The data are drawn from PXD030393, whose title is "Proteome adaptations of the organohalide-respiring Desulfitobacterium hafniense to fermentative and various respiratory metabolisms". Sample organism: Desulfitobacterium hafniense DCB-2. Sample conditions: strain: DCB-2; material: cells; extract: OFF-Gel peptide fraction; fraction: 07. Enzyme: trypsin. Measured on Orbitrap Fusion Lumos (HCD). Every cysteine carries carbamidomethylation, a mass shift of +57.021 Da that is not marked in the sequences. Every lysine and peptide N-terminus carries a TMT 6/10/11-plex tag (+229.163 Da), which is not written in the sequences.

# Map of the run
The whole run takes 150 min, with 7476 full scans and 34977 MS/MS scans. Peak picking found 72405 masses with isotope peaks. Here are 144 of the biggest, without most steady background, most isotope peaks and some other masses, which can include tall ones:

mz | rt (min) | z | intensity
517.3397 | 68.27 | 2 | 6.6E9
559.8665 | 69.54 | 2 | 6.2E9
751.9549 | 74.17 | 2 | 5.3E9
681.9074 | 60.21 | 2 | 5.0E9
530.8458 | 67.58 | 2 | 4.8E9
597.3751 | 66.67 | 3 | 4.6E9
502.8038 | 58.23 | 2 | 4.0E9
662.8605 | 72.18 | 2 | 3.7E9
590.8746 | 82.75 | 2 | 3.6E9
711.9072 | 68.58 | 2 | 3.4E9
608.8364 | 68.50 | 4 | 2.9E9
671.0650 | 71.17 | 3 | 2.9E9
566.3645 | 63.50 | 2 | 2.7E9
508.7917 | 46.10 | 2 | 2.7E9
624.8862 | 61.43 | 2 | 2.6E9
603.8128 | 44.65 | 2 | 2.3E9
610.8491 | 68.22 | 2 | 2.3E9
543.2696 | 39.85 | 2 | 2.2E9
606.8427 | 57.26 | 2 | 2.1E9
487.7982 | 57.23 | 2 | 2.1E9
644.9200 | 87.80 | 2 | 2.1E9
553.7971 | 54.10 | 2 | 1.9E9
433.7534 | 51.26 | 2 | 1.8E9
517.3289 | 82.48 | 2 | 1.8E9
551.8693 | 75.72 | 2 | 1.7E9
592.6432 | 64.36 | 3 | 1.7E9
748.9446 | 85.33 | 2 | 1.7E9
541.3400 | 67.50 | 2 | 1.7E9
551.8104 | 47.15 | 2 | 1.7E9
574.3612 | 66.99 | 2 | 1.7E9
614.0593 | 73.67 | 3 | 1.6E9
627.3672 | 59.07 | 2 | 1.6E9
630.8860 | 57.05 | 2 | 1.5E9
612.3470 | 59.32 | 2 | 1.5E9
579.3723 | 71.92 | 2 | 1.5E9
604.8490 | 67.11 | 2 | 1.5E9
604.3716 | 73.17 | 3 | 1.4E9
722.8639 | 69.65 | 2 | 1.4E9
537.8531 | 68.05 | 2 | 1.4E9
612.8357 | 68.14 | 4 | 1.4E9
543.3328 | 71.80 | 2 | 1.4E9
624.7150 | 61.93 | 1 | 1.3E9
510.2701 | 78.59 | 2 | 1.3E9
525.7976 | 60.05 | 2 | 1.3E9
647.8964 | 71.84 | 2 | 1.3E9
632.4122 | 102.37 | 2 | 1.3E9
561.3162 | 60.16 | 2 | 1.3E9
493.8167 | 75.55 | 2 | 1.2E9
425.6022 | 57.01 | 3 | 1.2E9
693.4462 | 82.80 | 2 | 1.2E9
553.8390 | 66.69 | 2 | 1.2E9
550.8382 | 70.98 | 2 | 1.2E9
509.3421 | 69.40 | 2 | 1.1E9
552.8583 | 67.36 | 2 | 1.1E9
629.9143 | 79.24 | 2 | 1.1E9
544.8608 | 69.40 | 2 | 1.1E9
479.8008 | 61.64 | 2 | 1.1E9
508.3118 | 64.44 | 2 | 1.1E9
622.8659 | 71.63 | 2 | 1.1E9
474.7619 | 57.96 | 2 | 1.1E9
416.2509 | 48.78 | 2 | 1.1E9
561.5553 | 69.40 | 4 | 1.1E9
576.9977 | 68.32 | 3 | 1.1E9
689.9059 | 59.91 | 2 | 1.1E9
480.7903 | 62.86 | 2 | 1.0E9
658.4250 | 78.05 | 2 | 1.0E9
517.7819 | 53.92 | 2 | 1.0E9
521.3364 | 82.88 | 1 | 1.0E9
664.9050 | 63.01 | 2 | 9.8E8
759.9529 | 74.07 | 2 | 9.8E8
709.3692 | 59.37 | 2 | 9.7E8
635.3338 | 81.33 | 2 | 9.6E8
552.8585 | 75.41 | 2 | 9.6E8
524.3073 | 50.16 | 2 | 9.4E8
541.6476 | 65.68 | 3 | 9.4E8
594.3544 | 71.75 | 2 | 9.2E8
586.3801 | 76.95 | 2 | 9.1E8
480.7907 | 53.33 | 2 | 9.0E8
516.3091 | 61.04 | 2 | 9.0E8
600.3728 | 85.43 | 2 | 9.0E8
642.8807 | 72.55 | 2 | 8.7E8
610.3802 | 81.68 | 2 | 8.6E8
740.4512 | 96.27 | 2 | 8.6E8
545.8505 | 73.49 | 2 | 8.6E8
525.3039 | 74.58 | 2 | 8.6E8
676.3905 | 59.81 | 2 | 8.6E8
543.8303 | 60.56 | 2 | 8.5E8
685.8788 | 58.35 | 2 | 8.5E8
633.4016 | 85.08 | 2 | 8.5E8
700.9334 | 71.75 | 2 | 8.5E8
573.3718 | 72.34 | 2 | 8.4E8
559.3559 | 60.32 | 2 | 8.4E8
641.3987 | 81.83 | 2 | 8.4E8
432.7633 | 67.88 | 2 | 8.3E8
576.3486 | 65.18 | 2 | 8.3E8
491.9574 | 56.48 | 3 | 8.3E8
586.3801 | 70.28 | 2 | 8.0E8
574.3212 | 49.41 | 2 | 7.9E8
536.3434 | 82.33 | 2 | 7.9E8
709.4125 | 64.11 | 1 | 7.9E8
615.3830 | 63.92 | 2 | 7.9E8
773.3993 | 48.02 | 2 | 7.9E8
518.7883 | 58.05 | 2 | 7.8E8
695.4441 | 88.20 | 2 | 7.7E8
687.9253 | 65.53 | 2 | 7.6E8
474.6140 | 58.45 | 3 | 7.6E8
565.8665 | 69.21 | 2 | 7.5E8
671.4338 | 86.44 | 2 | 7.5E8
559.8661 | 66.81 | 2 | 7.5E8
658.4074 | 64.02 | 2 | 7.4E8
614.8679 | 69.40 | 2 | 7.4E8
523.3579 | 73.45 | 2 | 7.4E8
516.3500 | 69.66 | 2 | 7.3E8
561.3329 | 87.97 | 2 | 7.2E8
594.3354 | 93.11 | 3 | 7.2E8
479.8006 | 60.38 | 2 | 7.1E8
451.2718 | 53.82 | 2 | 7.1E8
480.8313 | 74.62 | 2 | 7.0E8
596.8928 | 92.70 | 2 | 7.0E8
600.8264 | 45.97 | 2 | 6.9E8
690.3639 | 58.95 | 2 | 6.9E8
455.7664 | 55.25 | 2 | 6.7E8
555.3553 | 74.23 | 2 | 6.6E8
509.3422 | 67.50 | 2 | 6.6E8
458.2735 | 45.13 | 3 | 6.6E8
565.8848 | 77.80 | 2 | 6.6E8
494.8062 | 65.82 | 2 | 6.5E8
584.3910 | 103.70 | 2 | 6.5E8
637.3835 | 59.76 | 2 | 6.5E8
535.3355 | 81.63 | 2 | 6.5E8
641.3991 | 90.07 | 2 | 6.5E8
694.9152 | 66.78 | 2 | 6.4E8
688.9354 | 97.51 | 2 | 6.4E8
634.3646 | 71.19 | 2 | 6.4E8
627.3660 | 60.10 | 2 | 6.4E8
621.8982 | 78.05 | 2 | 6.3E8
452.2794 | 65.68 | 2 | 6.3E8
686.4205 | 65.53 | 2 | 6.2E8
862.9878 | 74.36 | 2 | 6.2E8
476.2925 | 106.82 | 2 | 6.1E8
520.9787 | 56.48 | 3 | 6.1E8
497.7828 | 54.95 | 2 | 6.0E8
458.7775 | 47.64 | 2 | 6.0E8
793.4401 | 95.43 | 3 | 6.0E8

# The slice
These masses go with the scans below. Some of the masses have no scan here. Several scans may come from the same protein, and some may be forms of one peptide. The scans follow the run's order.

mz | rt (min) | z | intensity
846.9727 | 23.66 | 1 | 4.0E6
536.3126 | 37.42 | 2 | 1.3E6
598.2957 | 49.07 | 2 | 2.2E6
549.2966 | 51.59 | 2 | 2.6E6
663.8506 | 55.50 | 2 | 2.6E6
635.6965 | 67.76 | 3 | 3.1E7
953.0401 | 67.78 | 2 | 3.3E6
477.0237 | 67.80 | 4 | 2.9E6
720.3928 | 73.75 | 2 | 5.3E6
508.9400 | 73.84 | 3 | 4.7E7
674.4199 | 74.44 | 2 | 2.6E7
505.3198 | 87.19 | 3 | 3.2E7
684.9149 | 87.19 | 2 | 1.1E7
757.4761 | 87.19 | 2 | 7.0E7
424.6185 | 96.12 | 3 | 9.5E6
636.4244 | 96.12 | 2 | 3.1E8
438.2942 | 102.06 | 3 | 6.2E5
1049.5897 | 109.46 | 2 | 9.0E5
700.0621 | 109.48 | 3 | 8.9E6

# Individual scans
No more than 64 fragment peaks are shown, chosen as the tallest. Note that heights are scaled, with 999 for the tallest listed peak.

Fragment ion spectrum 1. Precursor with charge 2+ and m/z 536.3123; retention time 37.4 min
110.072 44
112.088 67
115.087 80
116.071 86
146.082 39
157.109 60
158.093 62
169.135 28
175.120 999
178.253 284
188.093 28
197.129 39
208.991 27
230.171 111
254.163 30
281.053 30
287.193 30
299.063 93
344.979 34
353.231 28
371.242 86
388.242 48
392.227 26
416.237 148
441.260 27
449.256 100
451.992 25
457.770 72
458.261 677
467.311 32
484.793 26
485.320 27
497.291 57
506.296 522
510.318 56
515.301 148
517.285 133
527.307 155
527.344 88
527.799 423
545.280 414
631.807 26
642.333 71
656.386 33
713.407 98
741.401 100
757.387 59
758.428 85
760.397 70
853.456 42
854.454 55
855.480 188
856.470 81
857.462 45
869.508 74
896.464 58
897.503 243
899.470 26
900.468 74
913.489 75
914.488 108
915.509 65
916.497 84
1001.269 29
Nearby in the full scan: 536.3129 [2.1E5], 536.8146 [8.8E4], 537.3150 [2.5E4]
Assigned peaks: y1+ +R = 175.120; y4+ +PVR = 527.344; y5+ +E = 656.386; b1+ +G = 287.193; b2+ +E = 416.237; b3+ +E = 545.280; b4+ +P = 642.333; b5+ +V = 741.401; b6+ +R = 897.503; b6++ = 449.256; y1-H2O+ = 157.109; y1-NH3+ = 158.093; y4-NH3+ = 510.318; a2+ = 388.242; a3+ = 517.285; a5+ = 713.407; a6+ = 869.508; prec-H2O++ = 527.307; prec-NH3++ = 527.799; PV-CO internal = 169.135; PV internal = 197.129; PVR internal = 353.231; imm R-NH3 = 112.088; cleaved tag = 230.171
Best candidate: GEEPVRR
Confidence in the match: 98%
Could also be: none found
Source protein: Metal dependent phosphohydrolase (Dhaf_2464, B8FU78)

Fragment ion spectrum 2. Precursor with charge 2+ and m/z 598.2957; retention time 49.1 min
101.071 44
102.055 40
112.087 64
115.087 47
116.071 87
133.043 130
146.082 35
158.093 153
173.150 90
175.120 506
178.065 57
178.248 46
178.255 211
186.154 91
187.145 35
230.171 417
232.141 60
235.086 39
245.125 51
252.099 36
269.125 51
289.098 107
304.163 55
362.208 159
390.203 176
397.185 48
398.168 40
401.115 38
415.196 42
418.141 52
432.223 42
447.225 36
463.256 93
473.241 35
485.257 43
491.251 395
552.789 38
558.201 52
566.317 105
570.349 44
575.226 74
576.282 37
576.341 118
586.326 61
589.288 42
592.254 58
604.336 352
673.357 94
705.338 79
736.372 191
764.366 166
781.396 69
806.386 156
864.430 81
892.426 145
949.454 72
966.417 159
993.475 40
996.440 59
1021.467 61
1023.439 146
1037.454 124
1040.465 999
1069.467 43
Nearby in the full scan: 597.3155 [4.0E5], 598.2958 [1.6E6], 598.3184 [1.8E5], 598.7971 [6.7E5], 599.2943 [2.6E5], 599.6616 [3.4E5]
Assigned peaks: y1+ +R = 175.120; y2+ +E = 304.163; y3+ +Q = 432.223; y4+ +C = 592.254; y5+ +L = 705.338; y6+ +T = 806.386; b1+ +C = 390.203; b2+ +T = 491.251; b3+ +L = 604.336; b4+ +C = 764.366; b5+ +Q = 892.426; b6+ +E = 1021.467; y1-NH3+ = 158.093; y3-NH3+ = 415.196; y4-NH3+ = 575.226; b2-H2O+ = 473.241; b3-H2O+ = 586.326; a1+ = 362.208; a2+ = 463.256; a3+ = 576.341; a4+ = 736.372; a5+ = 864.430; a6+ = 993.475; prec-H2O++ = 589.288; CQ internal = 289.098; CQE internal = 418.141; imm Q = 101.071; imm E = 102.055; imm R-NH3 = 112.087; imm C(cam) = 133.043; cleaved tag = 230.171
Best candidate: CTLCQER
Confidence in the match: 99%
Could also be: none found
Source protein: 4Fe-4S ferredoxin iron-sulfur binding domain protein (Dhaf_3152, B8G1C2)

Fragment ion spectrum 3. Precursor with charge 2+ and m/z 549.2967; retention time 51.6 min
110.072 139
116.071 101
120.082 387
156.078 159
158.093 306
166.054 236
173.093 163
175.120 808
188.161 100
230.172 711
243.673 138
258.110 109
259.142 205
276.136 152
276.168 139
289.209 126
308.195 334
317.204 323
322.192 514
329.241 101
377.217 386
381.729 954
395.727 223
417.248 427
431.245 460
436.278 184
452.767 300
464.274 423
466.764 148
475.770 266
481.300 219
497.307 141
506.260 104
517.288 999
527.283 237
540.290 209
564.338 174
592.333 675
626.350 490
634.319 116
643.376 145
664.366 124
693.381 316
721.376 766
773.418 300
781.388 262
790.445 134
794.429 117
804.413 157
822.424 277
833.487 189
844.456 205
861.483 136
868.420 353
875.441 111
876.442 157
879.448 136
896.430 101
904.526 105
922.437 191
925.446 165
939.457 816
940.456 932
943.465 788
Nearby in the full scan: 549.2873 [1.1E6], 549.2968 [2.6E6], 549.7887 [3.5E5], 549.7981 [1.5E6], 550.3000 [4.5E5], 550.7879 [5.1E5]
Assigned peaks: y1+ +R = 175.120; y2+ +T = 276.168; y3+ +T = 377.217; y4+ +E = 506.260; y5+ +Q = 634.319; y6+ +F = 781.388; b1+ +S = 317.204; b2+ +F = 464.274; b3+ +Q = 592.333; b4+ +E = 721.376; b5+ +T = 822.424; y1-NH3+ = 158.093; y2-NH3+ = 259.142; b5-H2O+ = 804.413; a1+ = 289.209; a2+ = 436.278; a3+ = 564.338; a4+ = 693.381; a5+ = 794.429; prec-H2O++ = 540.290; imm F = 120.082; cleaved tag = 230.172
Best candidate: SFQETTR
Confidence in the match: 99%
Could also be: none found
Source protein: DNA-directed RNA polymerase subunit beta' (rpoC, Q250N9)

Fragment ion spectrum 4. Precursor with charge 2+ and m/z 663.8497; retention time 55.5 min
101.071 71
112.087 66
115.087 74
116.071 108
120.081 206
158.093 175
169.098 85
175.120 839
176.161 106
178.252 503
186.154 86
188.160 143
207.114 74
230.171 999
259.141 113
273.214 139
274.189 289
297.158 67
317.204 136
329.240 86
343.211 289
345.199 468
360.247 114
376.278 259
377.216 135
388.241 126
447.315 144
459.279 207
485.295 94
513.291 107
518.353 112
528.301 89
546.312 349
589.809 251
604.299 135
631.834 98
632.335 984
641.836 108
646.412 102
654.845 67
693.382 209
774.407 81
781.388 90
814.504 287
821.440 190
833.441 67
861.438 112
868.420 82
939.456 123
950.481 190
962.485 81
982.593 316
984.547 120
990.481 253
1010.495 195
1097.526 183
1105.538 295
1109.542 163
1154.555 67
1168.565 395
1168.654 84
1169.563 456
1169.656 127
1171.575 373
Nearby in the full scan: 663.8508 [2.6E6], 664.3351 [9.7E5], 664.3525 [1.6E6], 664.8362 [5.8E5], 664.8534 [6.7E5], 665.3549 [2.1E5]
Compared with scan 3, the neutral mass is about 229.11 Da heavier. Shared peaks include scan 3's b1+, y1+, y3+ and y6+. Shifted by that mass: scan 3's b2+ to 693.382 (b5+ here), b3+ to 821.440 (b6+ here), b4+ to 950.481 (b7+ here).
Assigned peaks: y1+ +R = 175.120; y3+ +TT = 377.216; y6+ +FQE = 781.388; y7+ +S = 868.420; y8+ +A = 939.456; y9+ +A = 1010.495; b1+ +S = 317.204; b2+ +A = 388.241; b3+ +A = 459.279; b4+ +S = 546.312; b5+ +F = 693.382; b6+ +Q = 821.440; b7+ +E = 950.481; y1-NH3+ = 158.093; y2-NH3+ = 259.141; b4-H2O+ = 528.301; a2+ = 360.247; prec-H2O++ = 654.845; imm Q = 101.071; imm R-NH3 = 112.087; imm F = 120.081; cleaved tag = 230.171
Best candidate: SAASFQETTR
Confidence in the match: 99%
Could also be: none found
Source protein: DNA-directed RNA polymerase subunit beta' (rpoC, Q250N9)

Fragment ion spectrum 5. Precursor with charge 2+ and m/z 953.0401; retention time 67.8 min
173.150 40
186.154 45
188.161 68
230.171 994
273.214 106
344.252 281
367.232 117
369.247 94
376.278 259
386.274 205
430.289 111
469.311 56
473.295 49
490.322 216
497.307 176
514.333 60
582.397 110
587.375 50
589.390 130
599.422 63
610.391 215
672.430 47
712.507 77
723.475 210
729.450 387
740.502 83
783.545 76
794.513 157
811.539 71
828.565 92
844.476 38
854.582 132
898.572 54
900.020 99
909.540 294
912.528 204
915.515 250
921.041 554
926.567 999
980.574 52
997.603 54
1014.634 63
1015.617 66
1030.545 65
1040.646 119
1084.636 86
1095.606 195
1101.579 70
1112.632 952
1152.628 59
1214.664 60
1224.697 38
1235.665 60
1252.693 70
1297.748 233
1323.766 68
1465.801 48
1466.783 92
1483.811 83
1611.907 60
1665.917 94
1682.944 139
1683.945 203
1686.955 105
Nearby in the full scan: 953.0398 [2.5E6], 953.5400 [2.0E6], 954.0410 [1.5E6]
Assigned peaks: y1+ +K = 376.278; y2+ +N = 490.322; y3+ +V = 589.390; b1+ +R = 386.274; b2+ +Q = 514.333; b4+ +IL = 740.502; b5+ +A = 811.539; b6+ +D = 926.567; b7+ +A = 997.603; b8+ +D = 1112.632; y2-NH3+ = 473.295; y4-CH4SO+ = 672.430; y5-CH4SO+ = 729.450; y6-CH4SO+ = 844.476; y7-CH4SO+ = 915.515; y8-CH4SO+ = 1030.545; y9-CH4SO+ = 1101.579; y10-CH4SO+ = 1214.664; b2-NH3+ = 497.307; b3-NH3+ = 610.391; b4-NH3+ = 723.475; b5-NH3+ = 794.513; b6-NH3+ = 909.540; b7-NH3+ = 980.574; b8-NH3+ = 1095.606; b9-NH3+ = 1152.628; b10-CH4SO+ = 1252.693; b12-CH4SO+ = 1465.801; a3+ = 599.422; a4+ = 712.507; a5+ = 783.545; a6+ = 898.572; a8+ = 1084.636; prec-CH4SO++ = 921.041; cleaved tag = 230.171
Best candidate: RQILADADGM[Oxidation]VNK
Confidence in the match: 99%
Could also be: none found
Source protein: DNA-directed RNA polymerase subunit beta' (rpoC, Q250N9)

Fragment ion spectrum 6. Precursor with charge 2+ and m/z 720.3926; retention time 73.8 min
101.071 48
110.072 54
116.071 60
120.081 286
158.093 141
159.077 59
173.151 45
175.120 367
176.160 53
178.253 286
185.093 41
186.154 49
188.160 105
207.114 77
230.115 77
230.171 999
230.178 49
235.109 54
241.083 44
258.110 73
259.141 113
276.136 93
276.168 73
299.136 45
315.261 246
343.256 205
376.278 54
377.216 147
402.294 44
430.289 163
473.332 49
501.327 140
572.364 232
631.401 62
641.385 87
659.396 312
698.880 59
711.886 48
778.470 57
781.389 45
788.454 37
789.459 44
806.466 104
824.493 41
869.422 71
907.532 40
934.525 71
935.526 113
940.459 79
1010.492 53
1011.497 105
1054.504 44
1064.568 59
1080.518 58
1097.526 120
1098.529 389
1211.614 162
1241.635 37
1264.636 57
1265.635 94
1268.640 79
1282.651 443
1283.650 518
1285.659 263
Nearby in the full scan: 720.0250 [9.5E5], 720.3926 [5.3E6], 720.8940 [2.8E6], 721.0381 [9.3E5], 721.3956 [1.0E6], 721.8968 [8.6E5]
Compared with scan 4, this peptide measures about 113.09 Da heavier. Shared peaks include that scan's y1+, y3+, y6+ and y9+. Moved by the same mass: that scan's b1+ to 430.289 (b2+ here), b2+ to 501.327 (b3+ here), b3+ to 572.364 (b4+ here), b4+ to 659.396 (b5+ here), b5+ to 806.466 (b6+ here).
Assigned peaks: y1+ +R = 175.120; y2+ +T = 276.168; y3+ +T = 377.216; y6+ +FQE = 781.389; y9+ +AAS = 1010.492; y10+ +S = 1097.526; b1+ +L = 343.256; b2+ +S = 430.289; b3+ +A = 501.327; b4+ +A = 572.364; b5+ +S = 659.396; b6+ +F = 806.466; b7+ +Q = 934.525; y1-NH3+ = 158.093; y2-NH3+ = 259.141; b5-H2O+ = 641.385; b6-H2O+ = 788.454; a1+ = 315.261; a2+ = 402.294; a3+ = 473.332; a5+ = 631.401; a6+ = 778.470; SAA internal = 230.115; imm Q = 101.071; imm F = 120.081; cleaved tag = 230.171
Best candidate: LSAASFQETTR
Confidence in the match: 99%
Could also be: none found
Source protein: DNA-directed RNA polymerase subunit beta' (rpoC, Q250N9)

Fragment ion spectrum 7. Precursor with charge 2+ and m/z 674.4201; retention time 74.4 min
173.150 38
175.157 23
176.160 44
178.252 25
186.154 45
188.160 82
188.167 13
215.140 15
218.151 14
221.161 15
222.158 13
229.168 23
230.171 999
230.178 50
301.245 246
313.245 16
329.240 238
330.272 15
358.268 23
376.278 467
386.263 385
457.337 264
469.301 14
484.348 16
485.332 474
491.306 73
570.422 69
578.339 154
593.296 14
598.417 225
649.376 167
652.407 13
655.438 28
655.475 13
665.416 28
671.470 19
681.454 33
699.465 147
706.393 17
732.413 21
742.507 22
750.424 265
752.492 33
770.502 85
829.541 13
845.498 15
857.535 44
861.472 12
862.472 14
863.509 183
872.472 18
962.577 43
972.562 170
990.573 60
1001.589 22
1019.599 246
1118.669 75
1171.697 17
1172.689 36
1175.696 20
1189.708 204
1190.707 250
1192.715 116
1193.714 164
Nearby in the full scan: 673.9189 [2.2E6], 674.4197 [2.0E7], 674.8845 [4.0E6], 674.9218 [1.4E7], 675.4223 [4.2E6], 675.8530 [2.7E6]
Assigned peaks: y1+ +K = 376.278; y2+ +D = 491.306; y3+ +S = 578.339; y4+ +A = 649.376; y5+ +T = 750.424; y6+ +I = 863.509; y7+ +V = 962.577; y8+ +G = 1019.599; b1+ +V = 329.240; b2+ +G = 386.263; b3+ +V = 485.332; b4+ +I = 598.417; b5+ +T = 699.465; b6+ +A = 770.502; b7+ +S = 857.535; b8+ +D = 972.562; y5-H2O+ = 732.413; y6-H2O+ = 845.498; y8-H2O+ = 1001.589; b5-H2O+ = 681.454; b6-H2O+ = 752.492; a1+ = 301.245; a2+ = 358.268; a3+ = 457.337; a4+ = 570.422; a5+ = 671.470; a6+ = 742.507; a7+ = 829.541; prec-H2O++ = 665.416; IT internal = 215.140; cleaved tag = 230.171
Best candidate: VGVITASDK
Confidence in the match: 99%
Could also be: none found
Source protein: Molybdenum cofactor synthesis domain protein (Dhaf_1403, B8FNT4)

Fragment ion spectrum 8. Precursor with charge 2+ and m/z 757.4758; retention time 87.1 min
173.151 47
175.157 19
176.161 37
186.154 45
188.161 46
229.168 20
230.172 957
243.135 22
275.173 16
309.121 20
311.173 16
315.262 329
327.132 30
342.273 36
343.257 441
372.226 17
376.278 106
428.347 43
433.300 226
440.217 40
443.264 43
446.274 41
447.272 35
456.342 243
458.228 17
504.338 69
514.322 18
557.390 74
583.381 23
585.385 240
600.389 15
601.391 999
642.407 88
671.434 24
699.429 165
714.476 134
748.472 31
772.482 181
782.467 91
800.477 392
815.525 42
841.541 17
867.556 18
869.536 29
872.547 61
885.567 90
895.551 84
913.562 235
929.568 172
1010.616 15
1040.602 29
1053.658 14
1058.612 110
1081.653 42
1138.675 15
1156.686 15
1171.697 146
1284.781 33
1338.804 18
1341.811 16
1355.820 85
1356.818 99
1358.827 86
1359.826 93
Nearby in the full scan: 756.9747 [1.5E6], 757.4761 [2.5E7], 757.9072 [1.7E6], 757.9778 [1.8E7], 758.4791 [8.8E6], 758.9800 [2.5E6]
Assigned peaks: y1+ +K = 376.278; y2+ +G = 433.300; y3+ +A = 504.338; y4+ +P = 601.391; y5+ +L = 714.476; y6+ +T = 815.525; y7+ +G = 872.547; y8+ +G = 929.568; y9+ +E = 1058.612; y10+ +L = 1171.697; b1+ +I = 343.257; b2+ +L = 456.342; b3+ +E = 585.385; b4+ +G = 642.407; b5+ +G = 699.429; b6+ +T = 800.477; b7+ +L = 913.562; b8+ +P = 1010.616; b9+ +A = 1081.653; b10+ +G = 1138.675; y4-H2O+ = 583.381; y9-H2O+ = 1040.602; b6-H2O+ = 782.467; b7-H2O+ = 895.551; a1+ = 315.262; a2+ = 428.347; a3+ = 557.390; a5+ = 671.434; a6+ = 772.482; a7+ = 885.567; a9+ = 1053.658; prec-H2O++ = 748.472; LE internal = 243.135; cleaved tag = 230.172
Best candidate: ILEGGTLPAGK
Confidence in the match: 99%
Could also be: none found
Source protein: CheC domain protein (Dhaf_2263, B8FST3)

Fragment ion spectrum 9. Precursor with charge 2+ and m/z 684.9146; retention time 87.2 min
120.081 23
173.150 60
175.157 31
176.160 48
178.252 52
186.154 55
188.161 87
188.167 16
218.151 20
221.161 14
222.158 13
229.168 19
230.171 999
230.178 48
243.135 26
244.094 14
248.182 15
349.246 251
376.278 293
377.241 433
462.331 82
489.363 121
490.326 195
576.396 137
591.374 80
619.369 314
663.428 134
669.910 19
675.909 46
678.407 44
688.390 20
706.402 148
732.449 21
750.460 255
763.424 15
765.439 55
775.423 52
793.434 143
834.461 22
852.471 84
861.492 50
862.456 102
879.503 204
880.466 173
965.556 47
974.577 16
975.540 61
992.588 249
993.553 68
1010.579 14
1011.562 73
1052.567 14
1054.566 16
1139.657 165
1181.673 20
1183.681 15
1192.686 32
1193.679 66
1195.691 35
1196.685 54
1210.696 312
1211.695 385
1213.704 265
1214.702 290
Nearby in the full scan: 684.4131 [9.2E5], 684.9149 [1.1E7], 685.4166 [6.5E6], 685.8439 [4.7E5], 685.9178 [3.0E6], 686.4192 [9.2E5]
Assigned peaks: y1+ +K = 376.278; y2+ +L = 489.363; y3+ +S = 576.396; y4+ +S = 663.428; y5+ +S = 750.460; y6+ +E = 879.503; y7+ +L = 992.588; b1+ +F = 377.241; b2+ +L = 490.326; b3+ +E = 619.369; b4+ +S = 706.402; b5+ +S = 793.434; b6+ +S = 880.466; b7+ +L = 993.553; y5-H2O+ = 732.449; y6-H2O+ = 861.492; y7-H2O+ = 974.577; b4-H2O+ = 688.390; b5-H2O+ = 775.423; b6-H2O+ = 862.456; b7-H2O+ = 975.540; a1+ = 349.246; a2+ = 462.331; a3+ = 591.374; a4+ = 678.407; a5+ = 765.439; a6+ = 852.471; a7+ = 965.556; prec-H2O++ = 675.909; LE internal = 243.135; imm F = 120.081; cleaved tag = 230.171
Best candidate: FLESSSLK
Confidence in the match: 99%
Could also be: none found
Source protein: Metal dependent phosphohydrolase (Dhaf_2464, B8FU78)

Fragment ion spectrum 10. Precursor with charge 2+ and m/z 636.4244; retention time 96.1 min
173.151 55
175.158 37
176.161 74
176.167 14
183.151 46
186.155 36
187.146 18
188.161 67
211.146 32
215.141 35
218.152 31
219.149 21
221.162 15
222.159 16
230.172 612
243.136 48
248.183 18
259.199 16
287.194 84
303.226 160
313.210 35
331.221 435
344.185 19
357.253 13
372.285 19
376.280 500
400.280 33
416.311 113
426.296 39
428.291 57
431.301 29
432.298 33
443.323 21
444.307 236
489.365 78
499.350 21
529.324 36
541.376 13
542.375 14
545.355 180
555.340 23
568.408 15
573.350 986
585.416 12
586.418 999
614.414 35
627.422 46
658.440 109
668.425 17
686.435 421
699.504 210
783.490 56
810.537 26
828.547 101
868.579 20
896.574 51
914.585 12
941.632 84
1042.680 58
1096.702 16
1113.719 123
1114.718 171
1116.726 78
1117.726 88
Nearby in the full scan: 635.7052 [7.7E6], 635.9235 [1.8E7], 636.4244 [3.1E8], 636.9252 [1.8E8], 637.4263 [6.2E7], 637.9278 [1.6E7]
Assigned peaks: y1+ +K = 376.280; y2+ +I = 489.365; y3+ +P = 586.418; y4+ +L = 699.504; y5+ +E = 828.547; y6+ +I = 941.632; b1+ +T = 331.221; b2+ +I = 444.307; b3+ +E = 573.350; b4+ +L = 686.435; b5+ +P = 783.490; b6+ +I = 896.574; y3-H2O+ = 568.408; y5-H2O+ = 810.537; b2-H2O+ = 426.296; b3-H2O+ = 555.340; b4-H2O+ = 668.425; a1+ = 303.226; a2+ = 416.311; a3+ = 545.355; a4+ = 658.440; a6+ = 868.579; prec-H2O++ = 627.422; LP-CO internal = 183.151; LP internal = 211.146; IE-CO internal = 215.141; IE internal = 243.136; cleaved tag = 230.172
Best candidate: TIELPIK
Confidence in the match: 99%
Could also be: none found
Source protein: DNA-directed RNA polymerase subunit beta' (rpoC, Q250N9)

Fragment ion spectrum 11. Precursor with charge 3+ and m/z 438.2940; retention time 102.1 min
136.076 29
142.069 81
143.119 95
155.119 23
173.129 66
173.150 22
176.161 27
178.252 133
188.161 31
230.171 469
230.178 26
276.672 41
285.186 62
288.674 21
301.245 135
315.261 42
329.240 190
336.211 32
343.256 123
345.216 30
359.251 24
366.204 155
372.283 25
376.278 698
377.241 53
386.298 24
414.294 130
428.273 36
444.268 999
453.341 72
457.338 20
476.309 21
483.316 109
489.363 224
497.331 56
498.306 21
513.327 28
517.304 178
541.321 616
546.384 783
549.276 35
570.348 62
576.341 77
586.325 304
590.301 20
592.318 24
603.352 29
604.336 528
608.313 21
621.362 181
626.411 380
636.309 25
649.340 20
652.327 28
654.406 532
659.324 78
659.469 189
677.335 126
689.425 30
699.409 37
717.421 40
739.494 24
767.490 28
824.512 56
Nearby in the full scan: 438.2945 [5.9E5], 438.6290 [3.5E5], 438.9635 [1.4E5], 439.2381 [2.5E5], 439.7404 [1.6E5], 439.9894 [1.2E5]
Assigned peaks: y1+ +K = 376.278; y2+ +L = 489.363; y3+ +G = 546.384; y4+ +L = 659.469; b1+ +V = 329.240; b2+ +D = 444.268; b3+ +P = 541.321; b4+ +L = 654.406; b5+ +L = 767.490; b6+ +G = 824.512; y1-NH3+ = 359.251; a1+ = 301.245; a3+ = 513.327; a4+ = 626.411; a5+ = 739.494; cleaved tag = 230.171
Best candidate: VDPLLGLK
Confidence in the match: 99%
Could also be: none found
Source protein: DNA-directed RNA polymerase subunit beta' (rpoC, Q250N9)

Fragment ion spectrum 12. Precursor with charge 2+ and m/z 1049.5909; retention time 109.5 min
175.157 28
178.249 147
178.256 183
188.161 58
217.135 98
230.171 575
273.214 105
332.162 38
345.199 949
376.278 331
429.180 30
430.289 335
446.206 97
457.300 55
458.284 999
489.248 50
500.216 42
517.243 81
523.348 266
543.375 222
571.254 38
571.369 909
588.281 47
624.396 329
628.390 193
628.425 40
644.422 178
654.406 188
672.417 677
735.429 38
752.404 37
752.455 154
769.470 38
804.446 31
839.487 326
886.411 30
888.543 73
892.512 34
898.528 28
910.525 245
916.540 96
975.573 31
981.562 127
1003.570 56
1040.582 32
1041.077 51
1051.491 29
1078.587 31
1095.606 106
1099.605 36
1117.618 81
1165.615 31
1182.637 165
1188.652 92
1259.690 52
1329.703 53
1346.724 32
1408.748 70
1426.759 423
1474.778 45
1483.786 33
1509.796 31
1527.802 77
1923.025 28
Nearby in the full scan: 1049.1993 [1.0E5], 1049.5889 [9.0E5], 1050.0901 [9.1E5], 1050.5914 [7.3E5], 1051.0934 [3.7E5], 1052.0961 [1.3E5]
Assigned peaks: y1+ +K = 376.278; y2+ +F = 523.348; y3+ +T = 624.396; y4+ +Q = 752.455; y5+ +S = 839.487; y6+ +A = 910.525; y7+ +A = 981.562; y8+ +N = 1095.606; y9+ +S = 1182.637; y10+ +F = 1329.703; y11+ +P = 1426.759; y12+ +T = 1527.802; b1+ +D = 345.199; b2+ +L = 458.284; b3+ +L = 571.369; b4+ +T = 672.417; b5+ +P = 769.470; b6+ +F = 916.540; b7+ +S = 1003.570; b8+ +N = 1117.618; b9+ +A = 1188.652; b10+ +A = 1259.690; b11+ +S = 1346.724; b12+ +Q = 1474.778; y4-NH3+ = 735.429; y6-H2O+ = 892.512; y8-NH3+ = 1078.587; y9-NH3+ = 1165.615; y11-H2O+ = 1408.748; y12-H2O+ = 1509.796; b4-H2O+ = 654.406; b6-H2O+ = 898.528; b8-H2O+ = 1099.605; a2+ = 430.289; a3+ = 543.375; a4+ = 644.422; a6+ = 888.543; a7+ = 975.573; prec-H2O++ = 1040.582; prec-NH3++ = 1041.077; PFS internal = 332.162; PFSN internal = 446.206; PFSNA internal = 517.243; PFSNAA internal = 588.281; cleaved tag = 230.171
Best candidate: DLLTPFSNAASQTFK
Confidence in the match: 99%
Could also be: none found
Source protein: CheC domain protein (Dhaf_2263, B8FST3)

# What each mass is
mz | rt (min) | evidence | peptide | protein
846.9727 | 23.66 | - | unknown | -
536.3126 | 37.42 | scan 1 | GEEPVRR | Metal dependent phosphohydrolase (B8FU78)
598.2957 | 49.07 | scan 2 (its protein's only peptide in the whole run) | CTLCQER | 4Fe-4S ferredoxin iron-sulfur binding domain protein (B8G1C2) (rests on one peptide)
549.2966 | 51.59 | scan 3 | SFQETTR | rpoC
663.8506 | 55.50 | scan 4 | SAASFQETTR | rpoC
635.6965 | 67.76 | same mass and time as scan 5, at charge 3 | RQILADADGM[Oxidation]VNK | rpoC
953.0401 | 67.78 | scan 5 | RQILADADGM[Oxidation]VNK | rpoC
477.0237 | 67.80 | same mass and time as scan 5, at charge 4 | RQILADADGM[Oxidation]VNK | rpoC
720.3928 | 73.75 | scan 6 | LSAASFQETTR | rpoC
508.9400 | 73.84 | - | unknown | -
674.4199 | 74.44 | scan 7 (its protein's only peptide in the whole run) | VGVITASDK | Molybdenum cofactor synthesis domain protein (B8FNT4) (rests on one peptide)
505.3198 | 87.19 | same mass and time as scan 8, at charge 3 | ILEGGTLPAGK | CheC domain protein (B8FST3)
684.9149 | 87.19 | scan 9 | FLESSSLK | Metal dependent phosphohydrolase (B8FU78)
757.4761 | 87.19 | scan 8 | ILEGGTLPAGK | CheC domain protein (B8FST3)
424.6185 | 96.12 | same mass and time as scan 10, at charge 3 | TIELPIK | rpoC
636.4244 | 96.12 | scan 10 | TIELPIK | rpoC
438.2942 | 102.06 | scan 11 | VDPLLGLK | rpoC
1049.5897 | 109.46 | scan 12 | DLLTPFSNAASQTFK | CheC domain protein (B8FST3)
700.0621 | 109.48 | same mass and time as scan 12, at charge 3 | DLLTPFSNAASQTFK | CheC domain protein (B8FST3)

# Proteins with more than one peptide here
- Scans 1 and 9: 2 peptides of Metal dependent phosphohydrolase (Dhaf_2464, B8FU78). These scans cover residues 82-96 of its 159 residues.
- Scans 3, 4, 5, 6, 10 and 11: 6 peptides of DNA-directed RNA polymerase subunit beta' (rpoC, Q250N9). These scans cover residues 632-644, 720-726, 1094-1104 and 1115-1122 of its 1161 residues.
- Scans 8 and 12: 2 peptides of CheC domain protein (Dhaf_2263, B8FST3). These scans cover residues 5-19 and 119-129 of its 152 residues.